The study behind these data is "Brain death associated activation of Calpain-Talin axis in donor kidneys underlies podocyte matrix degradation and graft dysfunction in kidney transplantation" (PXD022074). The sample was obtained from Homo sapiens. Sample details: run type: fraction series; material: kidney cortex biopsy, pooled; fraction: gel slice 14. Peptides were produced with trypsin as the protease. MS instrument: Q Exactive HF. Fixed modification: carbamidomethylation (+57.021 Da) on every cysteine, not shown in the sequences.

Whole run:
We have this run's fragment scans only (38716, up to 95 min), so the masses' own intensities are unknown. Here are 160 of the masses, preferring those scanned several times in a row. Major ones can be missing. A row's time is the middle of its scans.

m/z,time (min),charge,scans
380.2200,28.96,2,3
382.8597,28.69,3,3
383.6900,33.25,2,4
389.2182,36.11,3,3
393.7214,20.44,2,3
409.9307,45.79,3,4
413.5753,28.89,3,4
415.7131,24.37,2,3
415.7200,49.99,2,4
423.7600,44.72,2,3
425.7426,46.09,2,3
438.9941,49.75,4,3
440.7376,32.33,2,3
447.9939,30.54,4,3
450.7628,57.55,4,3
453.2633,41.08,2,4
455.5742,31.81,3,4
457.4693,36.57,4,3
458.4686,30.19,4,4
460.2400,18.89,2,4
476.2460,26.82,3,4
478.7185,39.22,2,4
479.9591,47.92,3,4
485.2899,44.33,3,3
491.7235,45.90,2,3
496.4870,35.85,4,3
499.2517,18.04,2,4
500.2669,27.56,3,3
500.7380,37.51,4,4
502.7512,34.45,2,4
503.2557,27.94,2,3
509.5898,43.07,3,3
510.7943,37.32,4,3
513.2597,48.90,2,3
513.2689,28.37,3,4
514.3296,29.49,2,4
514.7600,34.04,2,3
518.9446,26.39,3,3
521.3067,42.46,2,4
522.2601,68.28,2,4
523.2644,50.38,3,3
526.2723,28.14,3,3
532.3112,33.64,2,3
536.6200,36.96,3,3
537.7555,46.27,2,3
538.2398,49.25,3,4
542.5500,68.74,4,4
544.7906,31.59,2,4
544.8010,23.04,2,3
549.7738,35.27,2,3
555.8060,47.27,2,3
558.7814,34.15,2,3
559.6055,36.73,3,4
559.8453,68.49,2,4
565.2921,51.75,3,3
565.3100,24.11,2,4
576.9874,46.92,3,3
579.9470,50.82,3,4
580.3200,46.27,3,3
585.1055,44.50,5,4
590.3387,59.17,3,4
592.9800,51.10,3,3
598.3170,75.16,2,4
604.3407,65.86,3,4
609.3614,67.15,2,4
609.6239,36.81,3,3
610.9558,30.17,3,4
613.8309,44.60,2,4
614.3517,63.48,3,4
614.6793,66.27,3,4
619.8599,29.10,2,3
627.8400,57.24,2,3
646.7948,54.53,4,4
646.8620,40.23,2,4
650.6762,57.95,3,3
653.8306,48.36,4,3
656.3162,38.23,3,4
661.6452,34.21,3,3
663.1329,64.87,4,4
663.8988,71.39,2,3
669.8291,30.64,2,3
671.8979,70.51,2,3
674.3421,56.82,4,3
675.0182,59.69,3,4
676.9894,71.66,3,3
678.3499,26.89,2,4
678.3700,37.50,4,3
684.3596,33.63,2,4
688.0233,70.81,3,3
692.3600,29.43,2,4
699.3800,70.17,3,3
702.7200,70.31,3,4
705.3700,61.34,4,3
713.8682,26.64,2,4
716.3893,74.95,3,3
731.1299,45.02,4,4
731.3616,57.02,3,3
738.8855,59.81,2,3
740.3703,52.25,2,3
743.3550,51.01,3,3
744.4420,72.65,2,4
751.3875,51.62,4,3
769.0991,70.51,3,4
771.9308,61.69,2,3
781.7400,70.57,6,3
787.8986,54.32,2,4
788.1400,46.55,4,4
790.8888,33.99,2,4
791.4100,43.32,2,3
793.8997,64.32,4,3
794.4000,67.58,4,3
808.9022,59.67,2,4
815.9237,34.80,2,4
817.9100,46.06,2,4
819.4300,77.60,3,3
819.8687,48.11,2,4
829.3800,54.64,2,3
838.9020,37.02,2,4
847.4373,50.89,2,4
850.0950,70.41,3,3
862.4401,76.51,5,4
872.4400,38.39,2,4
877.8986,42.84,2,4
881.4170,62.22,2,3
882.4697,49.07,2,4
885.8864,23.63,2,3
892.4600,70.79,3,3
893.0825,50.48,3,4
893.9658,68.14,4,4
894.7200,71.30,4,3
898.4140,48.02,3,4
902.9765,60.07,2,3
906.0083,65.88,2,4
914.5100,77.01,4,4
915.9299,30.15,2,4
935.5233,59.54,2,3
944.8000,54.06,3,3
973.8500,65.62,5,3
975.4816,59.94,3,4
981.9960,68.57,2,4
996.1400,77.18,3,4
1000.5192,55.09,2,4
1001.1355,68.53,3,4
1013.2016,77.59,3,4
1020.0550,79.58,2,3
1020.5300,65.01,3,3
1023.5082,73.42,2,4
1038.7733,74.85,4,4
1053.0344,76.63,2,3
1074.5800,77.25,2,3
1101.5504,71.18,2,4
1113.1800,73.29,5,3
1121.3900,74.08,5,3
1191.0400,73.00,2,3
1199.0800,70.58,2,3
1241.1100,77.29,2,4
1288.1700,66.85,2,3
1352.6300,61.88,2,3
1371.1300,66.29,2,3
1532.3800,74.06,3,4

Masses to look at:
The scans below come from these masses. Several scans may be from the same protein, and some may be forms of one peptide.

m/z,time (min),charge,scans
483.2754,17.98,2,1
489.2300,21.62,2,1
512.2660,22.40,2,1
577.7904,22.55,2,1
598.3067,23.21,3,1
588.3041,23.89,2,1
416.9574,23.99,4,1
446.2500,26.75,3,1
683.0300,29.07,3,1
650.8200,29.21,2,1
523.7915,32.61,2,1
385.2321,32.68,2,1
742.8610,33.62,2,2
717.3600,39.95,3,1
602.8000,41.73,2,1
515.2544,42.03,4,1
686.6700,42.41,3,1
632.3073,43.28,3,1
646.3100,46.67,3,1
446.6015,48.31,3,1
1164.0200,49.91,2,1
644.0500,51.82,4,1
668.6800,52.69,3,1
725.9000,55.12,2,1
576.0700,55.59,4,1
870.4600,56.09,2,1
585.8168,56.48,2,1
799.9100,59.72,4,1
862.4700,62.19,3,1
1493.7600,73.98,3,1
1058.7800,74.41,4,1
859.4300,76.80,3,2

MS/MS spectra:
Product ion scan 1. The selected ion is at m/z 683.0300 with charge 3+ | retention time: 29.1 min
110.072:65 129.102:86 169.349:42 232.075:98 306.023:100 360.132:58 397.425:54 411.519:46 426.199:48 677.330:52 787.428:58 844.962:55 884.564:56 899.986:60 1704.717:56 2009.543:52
Marked peaks:
110.072,imm H
129.102,y1-H2O
232.075,b2
360.132,b3
787.428,y13 2+
884.564,y7
Rank 1: ACQLAHQHTDQVIQLRK as its M+1 isotope
Probability: 90%
Protein: Cytochrome P450 4A11 (CYP4A11, Q02928) (or a close relative)

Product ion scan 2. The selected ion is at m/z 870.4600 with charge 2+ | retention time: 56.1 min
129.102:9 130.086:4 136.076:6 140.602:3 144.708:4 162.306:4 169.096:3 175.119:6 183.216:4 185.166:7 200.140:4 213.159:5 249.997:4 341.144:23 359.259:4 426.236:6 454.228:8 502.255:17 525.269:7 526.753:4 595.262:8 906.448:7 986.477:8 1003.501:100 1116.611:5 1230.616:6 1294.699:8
Marked peaks:
136.076,imm Y
169.096,int. AP
175.119,y1
185.166,a2
213.159,b2
341.144,int. PEN
454.228,int. PENL
502.255,y8 2+
595.262,y4
906.448,y7
986.477,y8-NH3
1003.501,y8
1230.616,y10
Rank 1: VIAPENLPPLTPYCR
Probability: 90%
Protein: ABI gene family member 3 (ABI3, Q9P2A4)

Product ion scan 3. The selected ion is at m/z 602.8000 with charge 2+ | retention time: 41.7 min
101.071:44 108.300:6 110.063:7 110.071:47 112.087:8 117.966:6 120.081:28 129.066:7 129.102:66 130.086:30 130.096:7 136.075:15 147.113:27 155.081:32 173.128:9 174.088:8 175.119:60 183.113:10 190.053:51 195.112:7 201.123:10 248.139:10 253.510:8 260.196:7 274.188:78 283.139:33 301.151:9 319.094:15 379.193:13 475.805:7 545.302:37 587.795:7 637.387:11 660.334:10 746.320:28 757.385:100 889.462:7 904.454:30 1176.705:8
Marked peaks:
101.071,imm Q
112.087,imm R-NH3
120.081,imm F
155.081,b2-H2O
175.119,y1
274.188,y2
283.139,b3-H2O
301.151,b3
379.193,y7 2+
545.302,y5
660.334,y6
757.385,y7
904.454,y8
Rank 1: ATQFPDGVDVR
Probability: 99%
Protein: Lysosomal phospholipase A and acyltransferase (PLA2G15, Q8NCC3)

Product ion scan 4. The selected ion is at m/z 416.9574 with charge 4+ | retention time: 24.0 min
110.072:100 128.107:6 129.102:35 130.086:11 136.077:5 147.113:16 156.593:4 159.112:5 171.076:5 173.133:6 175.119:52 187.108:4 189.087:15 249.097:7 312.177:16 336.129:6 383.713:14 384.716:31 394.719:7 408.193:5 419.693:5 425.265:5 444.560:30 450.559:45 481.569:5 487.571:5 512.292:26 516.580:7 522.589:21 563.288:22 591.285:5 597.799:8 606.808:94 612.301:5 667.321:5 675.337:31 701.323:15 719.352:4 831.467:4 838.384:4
Marked peaks:
110.072,imm H
156.593,y2 2+
159.112,a2
175.119,y1
187.108,b2
312.177,y2
425.265,y3
450.559,y12 3+
512.292,y4
522.589,y14 3+
563.288,y10 2+
597.799,y11-H2O 2+
606.808,y11 2+
675.337,y12 2+
Rank 1: VSEHSGGRDLDSLHR
Probability: 99%
Protein: Thioredoxin domain-containing protein 5 (TXNDC5, Q8NBS9)

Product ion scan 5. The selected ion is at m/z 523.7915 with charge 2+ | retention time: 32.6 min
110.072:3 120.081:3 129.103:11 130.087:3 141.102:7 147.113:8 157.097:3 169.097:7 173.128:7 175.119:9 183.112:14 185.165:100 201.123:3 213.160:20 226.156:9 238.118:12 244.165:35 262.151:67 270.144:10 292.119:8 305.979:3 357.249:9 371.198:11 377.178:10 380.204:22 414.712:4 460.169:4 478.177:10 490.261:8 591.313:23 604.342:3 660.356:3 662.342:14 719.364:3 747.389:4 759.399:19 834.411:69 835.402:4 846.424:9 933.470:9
Marked peaks:
129.103,y1-H2O
130.087,y1-NH3
147.113,y1
185.165,a2
213.160,b2
226.156,y2-H2O
244.165,y2
357.249,y3
660.356,y6
747.389,y7
834.411,y8
Rank 1: LVSSTSDLPK
Probability: 99%
Protein: Hydroxymethylglutaryl-CoA synthase, mitochondrial (HMGCS2, P54868)

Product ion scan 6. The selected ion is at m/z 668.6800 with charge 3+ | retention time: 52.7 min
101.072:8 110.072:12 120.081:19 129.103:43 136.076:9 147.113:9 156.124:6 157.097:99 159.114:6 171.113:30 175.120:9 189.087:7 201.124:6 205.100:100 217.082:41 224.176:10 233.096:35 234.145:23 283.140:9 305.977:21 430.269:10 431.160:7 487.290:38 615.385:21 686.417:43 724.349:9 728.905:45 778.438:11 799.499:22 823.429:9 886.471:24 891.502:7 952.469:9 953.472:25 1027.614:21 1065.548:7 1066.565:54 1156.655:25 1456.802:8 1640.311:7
Marked peaks:
129.103,y1-H2O
147.113,y1
157.097,int. VG
189.087,int. SE-CO
205.100,a2
217.082,int. SE
233.096,b2
234.145,y2
430.269,y4
431.160,b4-H2O
487.290,y5
615.385,y6
686.417,y7
728.905,y15 2+
778.438,y16 2+
799.499,y8
886.471,y18 2+
1027.614,y10
1156.655,y11
1456.802,y15
Rank 1: TMSEVGGSVEDLIAKGPVSK
Probability: 99%
Protein: Cathepsin D (CTSD, P07339)

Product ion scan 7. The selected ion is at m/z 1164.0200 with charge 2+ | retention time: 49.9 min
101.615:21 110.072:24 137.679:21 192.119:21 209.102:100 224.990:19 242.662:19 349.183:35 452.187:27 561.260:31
Marked peaks:
110.072,imm H
209.102,b2
349.183,y3
452.187,b4
561.260,y5
Rank 1: AHQDFGYFYGSSYVAAPDSSR as its M+2 isotope
Probability: 60%
Protein: Beta-ureidopropionase (UPB1, Q9UBR1), if the peptide is right

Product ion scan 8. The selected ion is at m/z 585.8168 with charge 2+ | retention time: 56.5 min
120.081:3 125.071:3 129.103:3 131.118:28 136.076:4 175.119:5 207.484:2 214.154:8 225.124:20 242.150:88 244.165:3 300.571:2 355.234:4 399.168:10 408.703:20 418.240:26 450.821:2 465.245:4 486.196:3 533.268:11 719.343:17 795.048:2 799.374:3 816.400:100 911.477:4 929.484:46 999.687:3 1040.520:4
Marked peaks:
175.119,y1
214.154,a2
225.124,b2-NH3
242.150,b2
355.234,b3
399.168,int. PWD
408.703,y7 2+
418.240,y4
465.245,y8 2+
486.196,int. PWDS
533.268,y5
719.343,y6
799.374,y7-NH3
816.400,y7
911.477,y8-H2O
929.484,y8
1040.520,y9-NH3
Rank 1: IQLPWDSVGR
Probability: 99%
Protein: Hydroxymethylglutaryl-CoA synthase, mitochondrial (HMGCS2, P54868)

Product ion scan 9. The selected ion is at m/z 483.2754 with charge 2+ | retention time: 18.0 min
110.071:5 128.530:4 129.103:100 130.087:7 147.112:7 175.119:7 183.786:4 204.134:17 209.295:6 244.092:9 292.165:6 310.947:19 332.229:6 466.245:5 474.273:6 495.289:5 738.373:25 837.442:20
Marked peaks:
129.103,y1-H2O
130.087,y1-NH3
147.112,y1
204.134,y2
332.229,y3
474.273,precursor-H2O 2+
495.289,y4
738.373,y6
837.442,y7
Rank 1: KVDQYKGK
Probability: 99%
Protein: Thioredoxin domain-containing protein 5 (TXNDC5, Q8NBS9)

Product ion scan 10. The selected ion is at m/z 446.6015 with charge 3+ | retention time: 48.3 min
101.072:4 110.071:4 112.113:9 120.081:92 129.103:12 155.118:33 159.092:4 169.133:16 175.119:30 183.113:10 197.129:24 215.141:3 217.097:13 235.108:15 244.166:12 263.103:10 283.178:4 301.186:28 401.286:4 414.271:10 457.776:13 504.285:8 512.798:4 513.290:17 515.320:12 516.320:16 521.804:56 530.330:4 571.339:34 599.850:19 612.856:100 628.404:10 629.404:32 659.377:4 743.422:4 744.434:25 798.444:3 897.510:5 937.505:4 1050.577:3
Marked peaks:
175.119,y1
401.286,y3
612.856,y11 2+
628.404,y5
937.505,b9
1050.577,b10
Rank 1: IPGANKEINLLR
Probability: 75%
Protein: DBF4-type zinc finger-containing protein 2 (ZDBF2, Q9HCK1), if the peptide is right
Probable second peptide in the scan: FDITIGPK, charge 2, m/z 445.75; its peaks: y2 244.166, b2 263.103, y3 301.186, y4 414.271, y5 515.320, y7 743.422

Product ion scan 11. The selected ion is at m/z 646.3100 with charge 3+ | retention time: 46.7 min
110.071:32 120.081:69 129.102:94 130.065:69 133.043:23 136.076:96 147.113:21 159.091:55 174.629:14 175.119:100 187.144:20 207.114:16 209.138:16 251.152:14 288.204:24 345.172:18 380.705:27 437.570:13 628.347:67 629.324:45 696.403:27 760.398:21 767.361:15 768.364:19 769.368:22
Marked peaks: -
Rank 1: none found

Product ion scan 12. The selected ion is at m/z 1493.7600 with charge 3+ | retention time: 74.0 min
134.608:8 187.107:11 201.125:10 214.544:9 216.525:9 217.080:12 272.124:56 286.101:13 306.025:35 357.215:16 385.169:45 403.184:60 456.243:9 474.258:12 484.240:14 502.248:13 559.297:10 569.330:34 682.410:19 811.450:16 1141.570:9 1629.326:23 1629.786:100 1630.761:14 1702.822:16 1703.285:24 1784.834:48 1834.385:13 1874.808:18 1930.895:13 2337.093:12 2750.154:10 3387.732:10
Marked peaks:
187.107,a2
217.080,int. TD
272.124,b3
569.330,b6
682.410,b7
811.450,b8
1629.786,y29 2+
1784.834,y31 2+
1834.385,y32 2+
Rank 1: DVGILALEVYFPAQYVDQTDLEKYN(deam)NVEAGKYTVGLGQTR as its M+1 isotope
Probability: 20%
Other candidates: DVGILALEVYFPAQYVDQTDLEKYNN(deam)VEAGKYTVGLGQTR as its M+1 isotope, probability 20%; DVGILALEVYFPAQYVDQTDLEKYNNVEAGKYTVGLGQ(deam)TR as its M+1 isotope, probability 5%; DVGILALEVYFPAQYVDQ(deam)TDLEKYNNVEAGKYTVGLGQTR as its M+1 isotope, probability 5%
Protein: Hydroxymethylglutaryl-CoA synthase, mitochondrial (HMGCS2, P54868), if the peptide is right

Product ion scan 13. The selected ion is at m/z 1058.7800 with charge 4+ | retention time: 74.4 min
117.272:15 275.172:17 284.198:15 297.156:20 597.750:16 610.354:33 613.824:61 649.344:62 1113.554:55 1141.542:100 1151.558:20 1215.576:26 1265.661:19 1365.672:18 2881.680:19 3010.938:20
Marked peaks:
275.172,y3
284.198,int. GIL
297.156,int. PAQ
610.354,int. PKDVGI
613.824,b11 2+
649.344,b12 2+
1113.554,b10
1141.542,y20 2+
1151.558,y10
Rank 1: TDTWPKDVGILALEVYFPAQYVDQTDLEKYNNVEAGK as its M+2 isotope
Probability: 55%
Protein: Hydroxymethylglutaryl-CoA synthase, mitochondrial (HMGCS2, P54868), if the peptide is right

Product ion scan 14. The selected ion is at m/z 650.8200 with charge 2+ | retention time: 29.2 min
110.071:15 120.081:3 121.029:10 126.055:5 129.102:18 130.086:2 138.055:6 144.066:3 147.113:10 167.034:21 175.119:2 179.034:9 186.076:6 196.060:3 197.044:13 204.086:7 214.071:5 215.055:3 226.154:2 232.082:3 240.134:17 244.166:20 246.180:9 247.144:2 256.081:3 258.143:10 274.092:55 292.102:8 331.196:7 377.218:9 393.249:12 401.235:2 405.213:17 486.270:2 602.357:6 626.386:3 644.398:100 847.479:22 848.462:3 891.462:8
Marked peaks: -
Rank 1: no confident match

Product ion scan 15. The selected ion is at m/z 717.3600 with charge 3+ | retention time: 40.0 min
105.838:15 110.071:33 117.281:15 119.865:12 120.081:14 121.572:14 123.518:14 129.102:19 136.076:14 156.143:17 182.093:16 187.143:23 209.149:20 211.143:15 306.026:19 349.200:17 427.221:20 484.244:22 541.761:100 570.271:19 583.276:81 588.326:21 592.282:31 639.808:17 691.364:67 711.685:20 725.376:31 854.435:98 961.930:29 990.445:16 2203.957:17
Marked peaks:
110.071,imm H
120.081,b2-NH3 2+
136.076,imm Y
427.221,b7 2+
484.244,b8 2+
541.761,b9 2+
583.276,b10-H2O 2+
588.326,b5
592.282,b10 2+
639.808,b11-H2O 2+
691.364,y7
711.685,precursor-NH3 3+
725.376,b6
854.435,y8
Rank 1: VRNAFHQNDTIYSLTSAGR
Probability: 90%
Protein: Cytochrome P450 4A11 (CYP4A11, Q02928)

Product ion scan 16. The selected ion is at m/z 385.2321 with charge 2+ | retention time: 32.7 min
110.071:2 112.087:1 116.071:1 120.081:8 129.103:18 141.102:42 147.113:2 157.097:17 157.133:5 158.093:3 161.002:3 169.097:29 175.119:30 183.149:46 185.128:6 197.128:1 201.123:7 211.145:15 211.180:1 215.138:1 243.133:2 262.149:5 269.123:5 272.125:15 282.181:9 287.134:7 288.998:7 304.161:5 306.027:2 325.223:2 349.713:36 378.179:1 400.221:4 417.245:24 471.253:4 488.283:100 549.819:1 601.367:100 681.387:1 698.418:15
Marked peaks:
112.087,imm R-NH3
141.102,a2
157.133,int. LA-CO
158.093,y1-NH3
169.097,b2
175.119,y1
183.149,int. PL-CO
185.128,int. LA
211.145,int. PL
215.138,int. LE-CO
243.133,int. LE
282.181,b3
287.134,y2-NH3
304.161,y2
349.713,y6 2+
400.221,y3-NH3
417.245,y3
471.253,y4-NH3
488.283,y4
601.367,y5
681.387,y6-NH3
698.418,y6
Rank 1: APLALER
Probability: 99%
Protein: Hydroxymethylglutaryl-CoA synthase, mitochondrial (HMGCS2, P54868)

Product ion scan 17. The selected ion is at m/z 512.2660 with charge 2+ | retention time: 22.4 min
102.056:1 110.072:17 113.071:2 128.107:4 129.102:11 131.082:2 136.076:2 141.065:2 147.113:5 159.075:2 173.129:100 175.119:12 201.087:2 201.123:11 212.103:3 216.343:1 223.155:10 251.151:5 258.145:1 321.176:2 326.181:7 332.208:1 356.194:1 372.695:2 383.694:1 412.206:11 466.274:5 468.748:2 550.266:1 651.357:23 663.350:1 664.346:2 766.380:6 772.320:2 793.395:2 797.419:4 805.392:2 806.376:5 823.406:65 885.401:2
Marked peaks:
136.076,imm Y
173.129,a2
175.119,y1
201.123,b2
258.145,b3
326.181,y5 2+
383.694,y6 2+
412.206,y7 2+
466.274,y3
468.748,y8 2+
651.357,y5
766.380,y6
805.392,y7-H2O
806.376,y7-NH3
823.406,y7
Rank 1: SIGDGQYKR
Probability: 99%
Protein: Integrin-linked kinase-associated serine/threonine phosphatase 2C (ILKAP, Q9H0C8)

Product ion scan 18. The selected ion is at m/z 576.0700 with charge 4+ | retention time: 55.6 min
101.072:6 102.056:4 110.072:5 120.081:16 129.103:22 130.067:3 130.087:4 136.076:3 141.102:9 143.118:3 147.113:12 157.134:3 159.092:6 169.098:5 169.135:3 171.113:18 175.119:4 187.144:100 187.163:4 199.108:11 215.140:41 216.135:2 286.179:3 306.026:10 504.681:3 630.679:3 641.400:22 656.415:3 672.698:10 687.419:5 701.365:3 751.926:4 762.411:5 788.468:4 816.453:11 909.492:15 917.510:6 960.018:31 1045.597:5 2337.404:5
Marked peaks:
102.056,imm E
120.081,imm F
129.103,y1-H2O
130.087,y1-NH3
141.102,int. AP-CO
143.118,int. GL-CO
147.113,y1
159.092,imm W
169.098,int. AP
171.113,int. GL
187.144,a2
199.108,int. PT
215.140,b2
216.135,int. SK
286.179,b3
641.400,y7
672.698,y18 3+
687.419,y13 2+
751.926,y14 2+
788.468,y8
816.453,y15 2+
909.492,y16 2+
917.510,y9
960.018,y17 2+
1045.597,y10
Rank 1: TLAPTWEELSKKEFPGLAGVK
Probability: 99%
Protein: Thioredoxin domain-containing protein 5 (TXNDC5, Q8NBS9)

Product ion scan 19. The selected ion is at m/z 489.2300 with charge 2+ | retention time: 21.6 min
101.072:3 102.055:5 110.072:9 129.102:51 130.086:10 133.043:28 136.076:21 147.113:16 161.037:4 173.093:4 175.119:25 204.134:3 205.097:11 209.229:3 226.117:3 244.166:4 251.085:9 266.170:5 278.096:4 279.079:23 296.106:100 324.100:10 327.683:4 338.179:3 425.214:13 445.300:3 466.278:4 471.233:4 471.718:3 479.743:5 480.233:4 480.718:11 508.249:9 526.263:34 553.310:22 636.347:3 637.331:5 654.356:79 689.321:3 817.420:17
Marked peaks:
129.102,y1-H2O
130.086,y1-NH3
133.043,a1
136.076,imm Y
147.113,y1
296.106,a2
324.100,b2
327.683,y5 2+
466.278,y3
480.718,precursor-NH3 2+
508.249,int. TSYR
553.310,y4
636.347,y5-H2O
637.331,y5-NH3
654.356,y5
817.420,y6
Rank 1: CYTSYRK
Probability: 99%
Protein: Hydroxymethylglutaryl-CoA synthase, mitochondrial (HMGCS2, P54868)

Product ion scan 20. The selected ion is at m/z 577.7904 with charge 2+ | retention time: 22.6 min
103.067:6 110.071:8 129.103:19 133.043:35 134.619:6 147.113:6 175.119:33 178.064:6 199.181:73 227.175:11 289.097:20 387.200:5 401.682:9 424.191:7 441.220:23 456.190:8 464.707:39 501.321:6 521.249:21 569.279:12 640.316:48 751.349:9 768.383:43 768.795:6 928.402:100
Marked peaks:
110.071,imm H
133.043,imm C(cam)
175.119,y1
199.181,a2
227.175,b2
289.097,int. CQ
387.200,b3
424.191,y3-NH3
441.220,y3
456.190,y7-NH3 2+
464.707,y7 2+
521.249,y8 2+
569.279,y4
640.316,y5
751.349,y6-NH3
768.383,y6
928.402,y7
Rank 1: LLCQAQHER
Probability: 99%
Protein: Peroxisomal succinyl-coenzyme A thioesterase (ACOT4, Q8N9L9)

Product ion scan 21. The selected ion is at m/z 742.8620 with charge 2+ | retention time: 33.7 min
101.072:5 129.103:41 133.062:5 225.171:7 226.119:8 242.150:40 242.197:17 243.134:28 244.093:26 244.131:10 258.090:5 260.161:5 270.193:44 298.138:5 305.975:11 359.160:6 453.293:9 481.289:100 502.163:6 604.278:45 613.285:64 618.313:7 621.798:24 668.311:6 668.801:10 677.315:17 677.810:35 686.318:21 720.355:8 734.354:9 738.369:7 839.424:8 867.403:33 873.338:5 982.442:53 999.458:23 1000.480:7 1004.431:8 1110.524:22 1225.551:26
Marked peaks:
101.072,imm Q
242.150,y2-H2O
242.197,a2
243.134,y2-NH3
244.093,int. DQ
244.131,int. DK
258.090,int. PC
260.161,y2
270.193,b2
453.293,a4
481.289,b4
502.163,int. PCED
604.278,b10-H2O 2+
613.285,b10 2+
618.313,y5
668.311,b11-H2O 2+
668.801,b11-NH3 2+
677.315,b11 2+
720.355,b6-H2O
734.354,precursor-NH3 2+
738.369,b6
839.424,a7
867.403,b7
982.442,b8
1004.431,y8
1110.524,b9
1225.551,b10
Rank 1: RLPNPCEDKDQL
Probability: 99%
Protein: Cytochrome P450 4A11 (CYP4A11, Q02928) (or a close relative)

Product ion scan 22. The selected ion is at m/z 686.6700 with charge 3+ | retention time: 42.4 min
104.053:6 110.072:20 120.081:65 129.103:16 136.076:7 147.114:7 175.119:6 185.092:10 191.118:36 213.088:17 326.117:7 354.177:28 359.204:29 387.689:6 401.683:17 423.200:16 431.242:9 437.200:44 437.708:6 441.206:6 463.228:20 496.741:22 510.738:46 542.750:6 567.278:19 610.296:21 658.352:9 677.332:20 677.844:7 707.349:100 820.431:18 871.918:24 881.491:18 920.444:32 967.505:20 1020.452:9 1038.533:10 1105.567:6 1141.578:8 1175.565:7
Marked peaks:
110.072,imm H
120.081,imm F
175.119,y1
191.118,a2
354.177,y7 2+
463.228,y5
510.738,b10 2+
610.296,y6
707.349,y7
820.431,y8
871.918,y17 2+
920.444,y18 2+
967.505,y9
1020.452,b10
1038.533,y10
Rank 1: FAPGSAQHSHAFLPFSGGSR
Probability: 90%
Protein: Cytochrome P450 4A11 (CYP4A11, Q02928) (or a close relative)

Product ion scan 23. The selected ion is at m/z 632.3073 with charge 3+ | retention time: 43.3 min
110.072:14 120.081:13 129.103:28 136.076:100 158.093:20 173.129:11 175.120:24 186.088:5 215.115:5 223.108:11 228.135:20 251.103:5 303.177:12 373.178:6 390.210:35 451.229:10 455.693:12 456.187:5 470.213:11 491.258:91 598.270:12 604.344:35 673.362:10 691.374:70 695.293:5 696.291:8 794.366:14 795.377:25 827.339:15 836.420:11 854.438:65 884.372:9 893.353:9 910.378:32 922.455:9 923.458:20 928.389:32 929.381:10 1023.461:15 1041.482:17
Compared with scan 15, the neutral mass is about 255.16 Da lighter. The peaks in common include that scan's y7 and y8. Shifted by that mass: scan 15's b6 to 470.213 (b4 here).
Marked peaks:
110.072,imm H
120.081,imm F
136.076,imm Y
158.093,a2
175.120,y1
186.088,b2
215.115,y2-NH3
223.108,int. YS-CO
251.103,int. YS
303.177,y3
373.178,y4-NH3
390.210,y4
455.693,b8-H2O 2+
456.187,b8-NH3 2+
470.213,b4
491.258,y5
598.270,b5
604.344,y6
673.362,y7-H2O
691.374,y7
695.293,b6-NH3
827.339,b7
836.420,y8-H2O
854.438,y8
910.378,b8-H2O
928.389,b8
1023.461,b9-H2O
1041.482,b9
Rank 1: NAFHQNDTIYSLTSAGR
Probability: 99%
Protein: Cytochrome P450 4A11 (CYP4A11, Q02928)

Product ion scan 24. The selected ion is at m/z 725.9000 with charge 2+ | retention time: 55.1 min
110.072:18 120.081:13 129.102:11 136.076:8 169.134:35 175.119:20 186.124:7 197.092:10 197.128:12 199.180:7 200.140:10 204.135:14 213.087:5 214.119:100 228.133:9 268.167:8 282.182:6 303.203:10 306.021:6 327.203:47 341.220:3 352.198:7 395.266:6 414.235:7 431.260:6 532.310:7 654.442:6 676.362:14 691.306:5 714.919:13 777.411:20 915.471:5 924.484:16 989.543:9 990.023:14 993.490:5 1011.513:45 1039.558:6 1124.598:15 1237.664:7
Marked peaks:
120.081,imm F
129.102,y1-H2O
186.124,a2
197.092,b2-NH3
200.140,int. NL-CO
204.135,y2
214.119,b2
228.133,int. NL
303.203,y3
327.203,b3
341.220,int. NLL
414.235,y4-NH3
431.260,y4
532.310,y5
676.362,y7
777.411,y8
924.484,y9
1011.513,y10
1124.598,y11
Rank 1: VNLLSFTGSTQVGK
Probability: 99%
Protein: Alpha-aminoadipic semialdehyde dehydrogenase (ALDH7A1, P49419)

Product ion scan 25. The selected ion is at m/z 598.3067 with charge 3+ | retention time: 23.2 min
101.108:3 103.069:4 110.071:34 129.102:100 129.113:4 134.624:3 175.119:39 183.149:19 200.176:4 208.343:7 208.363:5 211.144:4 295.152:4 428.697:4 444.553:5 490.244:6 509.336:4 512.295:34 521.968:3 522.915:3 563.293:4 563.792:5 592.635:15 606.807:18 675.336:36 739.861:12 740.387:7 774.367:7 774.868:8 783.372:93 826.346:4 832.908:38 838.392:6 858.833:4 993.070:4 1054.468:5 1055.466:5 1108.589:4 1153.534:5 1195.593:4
Compared with scan 4, this peptide measures about 128.10 Da heavier. Shared peaks include that scan's y1, y4, y10 2+, y11 2+ and y12 2+.
Marked peaks:
101.108,a1
110.071,imm H
129.113,imm R
175.119,y1
200.176,a2
211.144,b2-NH3
295.152,y2-NH3
512.295,y4
563.293,y10 2+
563.792,y10 2+ isotope
592.635,precursor-NH3 3+
606.807,y11 2+
675.336,y12 2+
739.861,y13 2+
774.367,y14-H2O 2+
774.868,y14-NH3 2+
783.372,y14 2+
832.908,y15 2+
1195.593,y11-NH3
Rank 1: KVSEHSGGRDLDSLHR
Probability: 99%
Protein: Thioredoxin domain-containing protein 5 (TXNDC5, Q8NBS9)

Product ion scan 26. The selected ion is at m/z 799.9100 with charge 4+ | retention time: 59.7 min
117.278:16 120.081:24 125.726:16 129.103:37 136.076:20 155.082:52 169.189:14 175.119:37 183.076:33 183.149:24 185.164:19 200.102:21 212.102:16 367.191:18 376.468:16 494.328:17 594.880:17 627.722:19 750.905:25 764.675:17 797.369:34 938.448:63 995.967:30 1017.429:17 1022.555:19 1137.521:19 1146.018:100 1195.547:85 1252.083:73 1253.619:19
Marked peaks:
136.076,imm Y
155.082,int. GP
175.119,y1
183.076,b2-NH3
200.102,b2
797.369,y20 3+
938.448,y15 2+
995.967,y16 2+
1137.521,y19-NH3 2+
1146.018,y19 2+
1195.547,y20 2+
1252.083,y21 2+
Rank 1: AQGPILLIVGQDDHNWRSELYAQTVSER as its M+1 isotope
Probability: 90%
Protein: Peroxisomal succinyl-coenzyme A thioesterase (ACOT4, Q8N9L9)

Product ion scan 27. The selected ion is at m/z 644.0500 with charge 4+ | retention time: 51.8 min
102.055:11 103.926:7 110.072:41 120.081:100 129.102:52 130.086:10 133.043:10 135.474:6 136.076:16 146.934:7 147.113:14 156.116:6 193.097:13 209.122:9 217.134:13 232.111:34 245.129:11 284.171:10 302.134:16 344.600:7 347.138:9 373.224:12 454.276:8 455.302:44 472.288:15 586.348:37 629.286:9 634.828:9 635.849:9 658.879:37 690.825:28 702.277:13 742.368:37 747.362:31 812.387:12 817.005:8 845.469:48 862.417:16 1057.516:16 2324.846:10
Marked peaks:
102.055,imm E
110.072,imm H
120.081,imm F
129.102,y1-H2O
130.086,y1-NH3
133.043,a1
136.076,imm Y
147.113,y1
232.111,a2
284.171,y2
347.138,b3
690.825,y10 2+
702.277,b6
747.362,y11 2+
862.417,y13 2+
Rank 1: CVSPEEFTEIMNQREQFYHK as its M+1 isotope
Probability: 90%
Protein: Hydroxymethylglutaryl-CoA synthase, mitochondrial (HMGCS2, P54868)

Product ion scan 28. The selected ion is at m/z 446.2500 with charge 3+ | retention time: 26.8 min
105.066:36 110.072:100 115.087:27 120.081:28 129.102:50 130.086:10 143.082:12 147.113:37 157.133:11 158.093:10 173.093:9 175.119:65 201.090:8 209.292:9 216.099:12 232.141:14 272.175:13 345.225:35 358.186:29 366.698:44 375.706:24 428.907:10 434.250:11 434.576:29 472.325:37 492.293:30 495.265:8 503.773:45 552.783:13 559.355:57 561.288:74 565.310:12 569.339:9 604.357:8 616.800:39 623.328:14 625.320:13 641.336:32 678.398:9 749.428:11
Marked peaks:
110.072,imm H
158.093,y1-NH3
173.093,a2
175.119,y1
201.090,b2
434.250,y8 2+
472.325,y4
503.773,y9-NH3 2+
559.355,y5
604.357,y11 2+
623.328,b6-H2O
641.336,b6
678.398,y6-H2O
Rank 1: EALRGNHSALLR
Probability: 90%
Protein: ABI gene family member 3 (ABI3, Q9P2A4)

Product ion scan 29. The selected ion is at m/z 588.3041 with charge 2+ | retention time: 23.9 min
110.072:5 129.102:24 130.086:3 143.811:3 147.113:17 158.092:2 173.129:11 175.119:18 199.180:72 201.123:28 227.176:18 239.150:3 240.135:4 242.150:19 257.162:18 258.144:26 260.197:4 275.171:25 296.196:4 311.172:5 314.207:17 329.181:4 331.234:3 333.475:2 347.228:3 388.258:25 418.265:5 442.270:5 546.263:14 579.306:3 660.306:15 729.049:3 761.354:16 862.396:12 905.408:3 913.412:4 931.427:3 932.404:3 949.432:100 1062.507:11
Marked peaks:
158.092,y1-NH3
173.129,int. IS-CO
175.119,y1
199.180,a2
201.123,int. IS
227.176,b2
296.196,b3-H2O
314.207,b3
546.263,y5
660.306,y6
761.354,y7
862.396,y8
931.427,y9-H2O
932.404,y9-NH3
949.432,y9
1062.507,y10
Rank 1: IISTTNGGQER
Probability: 99%
Protein: Amine oxidase [flavin-containing] B (MAOB, P27338)

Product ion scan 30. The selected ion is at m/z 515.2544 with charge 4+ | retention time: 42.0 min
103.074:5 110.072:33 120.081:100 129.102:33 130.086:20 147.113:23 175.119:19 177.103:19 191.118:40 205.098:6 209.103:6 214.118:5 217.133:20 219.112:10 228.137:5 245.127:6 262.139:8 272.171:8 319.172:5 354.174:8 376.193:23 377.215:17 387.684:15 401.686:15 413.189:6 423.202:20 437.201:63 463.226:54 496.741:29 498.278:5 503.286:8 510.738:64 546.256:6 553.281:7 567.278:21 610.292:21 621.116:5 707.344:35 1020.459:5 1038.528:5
Same neutral mass as scan 22, at another charge and at about the same time. The peaks in common include that scan's b10, b10 2+, y1, y5, y6, y7, y7 2+ and y10.
Marked peaks:
110.072,imm H
120.081,imm F
175.119,y1
191.118,a2
209.103,int. HA
219.112,b2
245.127,y2-NH3
319.172,y3
354.174,y7 2+
376.193,y4
463.226,y5
510.738,b10 2+
546.256,b11 2+
610.292,y6
707.344,y7
1020.459,b10
1038.528,y10
Rank 1: FAPGSAQHSHAFLPFSGGSR
Probability: 90%
Protein: Cytochrome P450 4A11 (CYP4A11, Q02928) (or a close relative)

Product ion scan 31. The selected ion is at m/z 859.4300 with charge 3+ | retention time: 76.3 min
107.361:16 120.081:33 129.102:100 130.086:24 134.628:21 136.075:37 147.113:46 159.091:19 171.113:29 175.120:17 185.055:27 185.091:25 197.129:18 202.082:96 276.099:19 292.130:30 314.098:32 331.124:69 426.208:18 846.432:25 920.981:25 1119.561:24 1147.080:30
Marked peaks: -
Rank 1: unknown

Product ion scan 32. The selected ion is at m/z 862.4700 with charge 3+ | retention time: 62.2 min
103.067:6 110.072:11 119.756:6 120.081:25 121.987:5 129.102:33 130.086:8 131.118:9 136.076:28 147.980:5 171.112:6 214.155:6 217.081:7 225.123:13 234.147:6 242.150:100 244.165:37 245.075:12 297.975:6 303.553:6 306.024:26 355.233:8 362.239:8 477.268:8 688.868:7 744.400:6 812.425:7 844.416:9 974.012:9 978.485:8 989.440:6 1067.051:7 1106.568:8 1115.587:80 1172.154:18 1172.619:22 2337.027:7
Marked peaks:
129.102,y1-H2O
130.086,y1-NH3
214.155,a2
225.123,b2-NH3
234.147,y2
242.150,b2
355.233,b3
362.239,y3
477.268,y4
688.868,b12-H2O 2+
974.012,y18 2+
978.485,b9-H2O
1067.051,y19 2+
1106.568,y20-H2O 2+
1115.587,y20 2+
1172.154,y21 2+
Rank 1: IQLPWDSVGRLEVGTETIIDKSK as its M+1 isotope
Probability: 90%
Protein: Hydroxymethylglutaryl-CoA synthase, mitochondrial (HMGCS2, P54868)

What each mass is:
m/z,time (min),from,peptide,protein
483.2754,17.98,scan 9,KVDQYKGK,TXNDC5
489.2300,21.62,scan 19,CYTSYRK,HMGCS2
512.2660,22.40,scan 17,SIGDGQYKR,ILKAP
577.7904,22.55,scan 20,LLCQAQHER,ACOT4
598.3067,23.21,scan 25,KVSEHSGGRDLDSLHR,TXNDC5
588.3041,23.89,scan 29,IISTTNGGQER,MAOB
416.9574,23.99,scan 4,VSEHSGGRDLDSLHR,TXNDC5
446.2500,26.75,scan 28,EALRGNHSALLR,ABI3
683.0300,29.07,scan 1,ACQLAHQHTDQVIQLRK as its M+1 isotope,CYP4A11 (or a close relative)
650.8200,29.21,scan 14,not assigned,-
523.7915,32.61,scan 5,LVSSTSDLPK,HMGCS2
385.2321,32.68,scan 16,APLALER,HMGCS2
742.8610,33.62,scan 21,RLPNPCEDKDQL,CYP4A11 (or a close relative)
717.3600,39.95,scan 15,VRNAFHQNDTIYSLTSAGR,CYP4A11
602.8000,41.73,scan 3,ATQFPDGVDVR,PLA2G15
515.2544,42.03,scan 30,FAPGSAQHSHAFLPFSGGSR,CYP4A11 (or a close relative)
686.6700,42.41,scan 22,FAPGSAQHSHAFLPFSGGSR,CYP4A11 (or a close relative)
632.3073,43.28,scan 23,NAFHQNDTIYSLTSAGR,CYP4A11
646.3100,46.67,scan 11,not assigned,-
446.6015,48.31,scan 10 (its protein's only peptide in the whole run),IPGANKEINLLR (uncertain),"ZDBF2, if the peptide is right (rests on one peptide)"
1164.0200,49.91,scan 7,AHQDFGYFYGSSYVAAPDSSR as its M+2 isotope (uncertain),"UPB1, if the peptide is right"
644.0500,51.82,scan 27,CVSPEEFTEIMNQREQFYHK as its M+1 isotope,HMGCS2
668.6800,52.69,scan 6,TMSEVGGSVEDLIAKGPVSK,CTSD
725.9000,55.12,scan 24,VNLLSFTGSTQVGK,ALDH7A1
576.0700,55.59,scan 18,TLAPTWEELSKKEFPGLAGVK,TXNDC5
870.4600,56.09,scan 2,VIAPENLPPLTPYCR,ABI3
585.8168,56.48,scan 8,IQLPWDSVGR,HMGCS2
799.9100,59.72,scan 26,AQGPILLIVGQDDHNWRSELYAQTVSER as its M+1 isotope,ACOT4
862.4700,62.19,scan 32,IQLPWDSVGRLEVGTETIIDKSK as its M+1 isotope,HMGCS2
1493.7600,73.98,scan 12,DVGILALEVYFPAQYVDQTDLEKYN(deam)NVEAGKYTVGLGQTR as its M+1 isotope (only a guess),"HMGCS2, if the peptide is right"
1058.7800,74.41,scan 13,TDTWPKDVGILALEVYFPAQYVDQTDLEKYNNVEAGK as its M+2 isotope (uncertain),"HMGCS2, if the peptide is right"
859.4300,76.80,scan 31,not assigned,-

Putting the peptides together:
- Scans 1, 15, 21, 22, 23 and 30: 5 peptides of Cytochrome P450 4A11 (CYP4A11, Q02928). These scans cover residues 232-250, 255-271, 436-455 and 508-519 of its 519 residues. 3 of the peptides could also come from a close relative.
- Scans 2 and 28: 2 peptides of ABI gene family member 3 (ABI3, Q9P2A4). These scans cover residues 17-28 and 124-138 of its 366 residues.
- Scans 4, 9, 18 and 25: 4 peptides of Thioredoxin domain-containing protein 5 (TXNDC5, Q8NBS9). These scans cover residues 273-280, 355-375 and 407-422 of its 432 residues.
- Scans 5, 8, 16, 19, 27 and 32: 6 peptides of Hydroxymethylglutaryl-CoA synthase, mitochondrial (HMGCS2, P54868). These scans cover residues 117-139, 222-228, 269-275, 438-447 and 454-473 of its 508 residues. Scans 12 and 13 may belong here too.
- Scans 20 and 26: 2 peptides of Peroxisomal succinyl-coenzyme A thioesterase (ACOT4, Q8N9L9). These scans cover residues 119-127 and 314-341 of its 421 residues.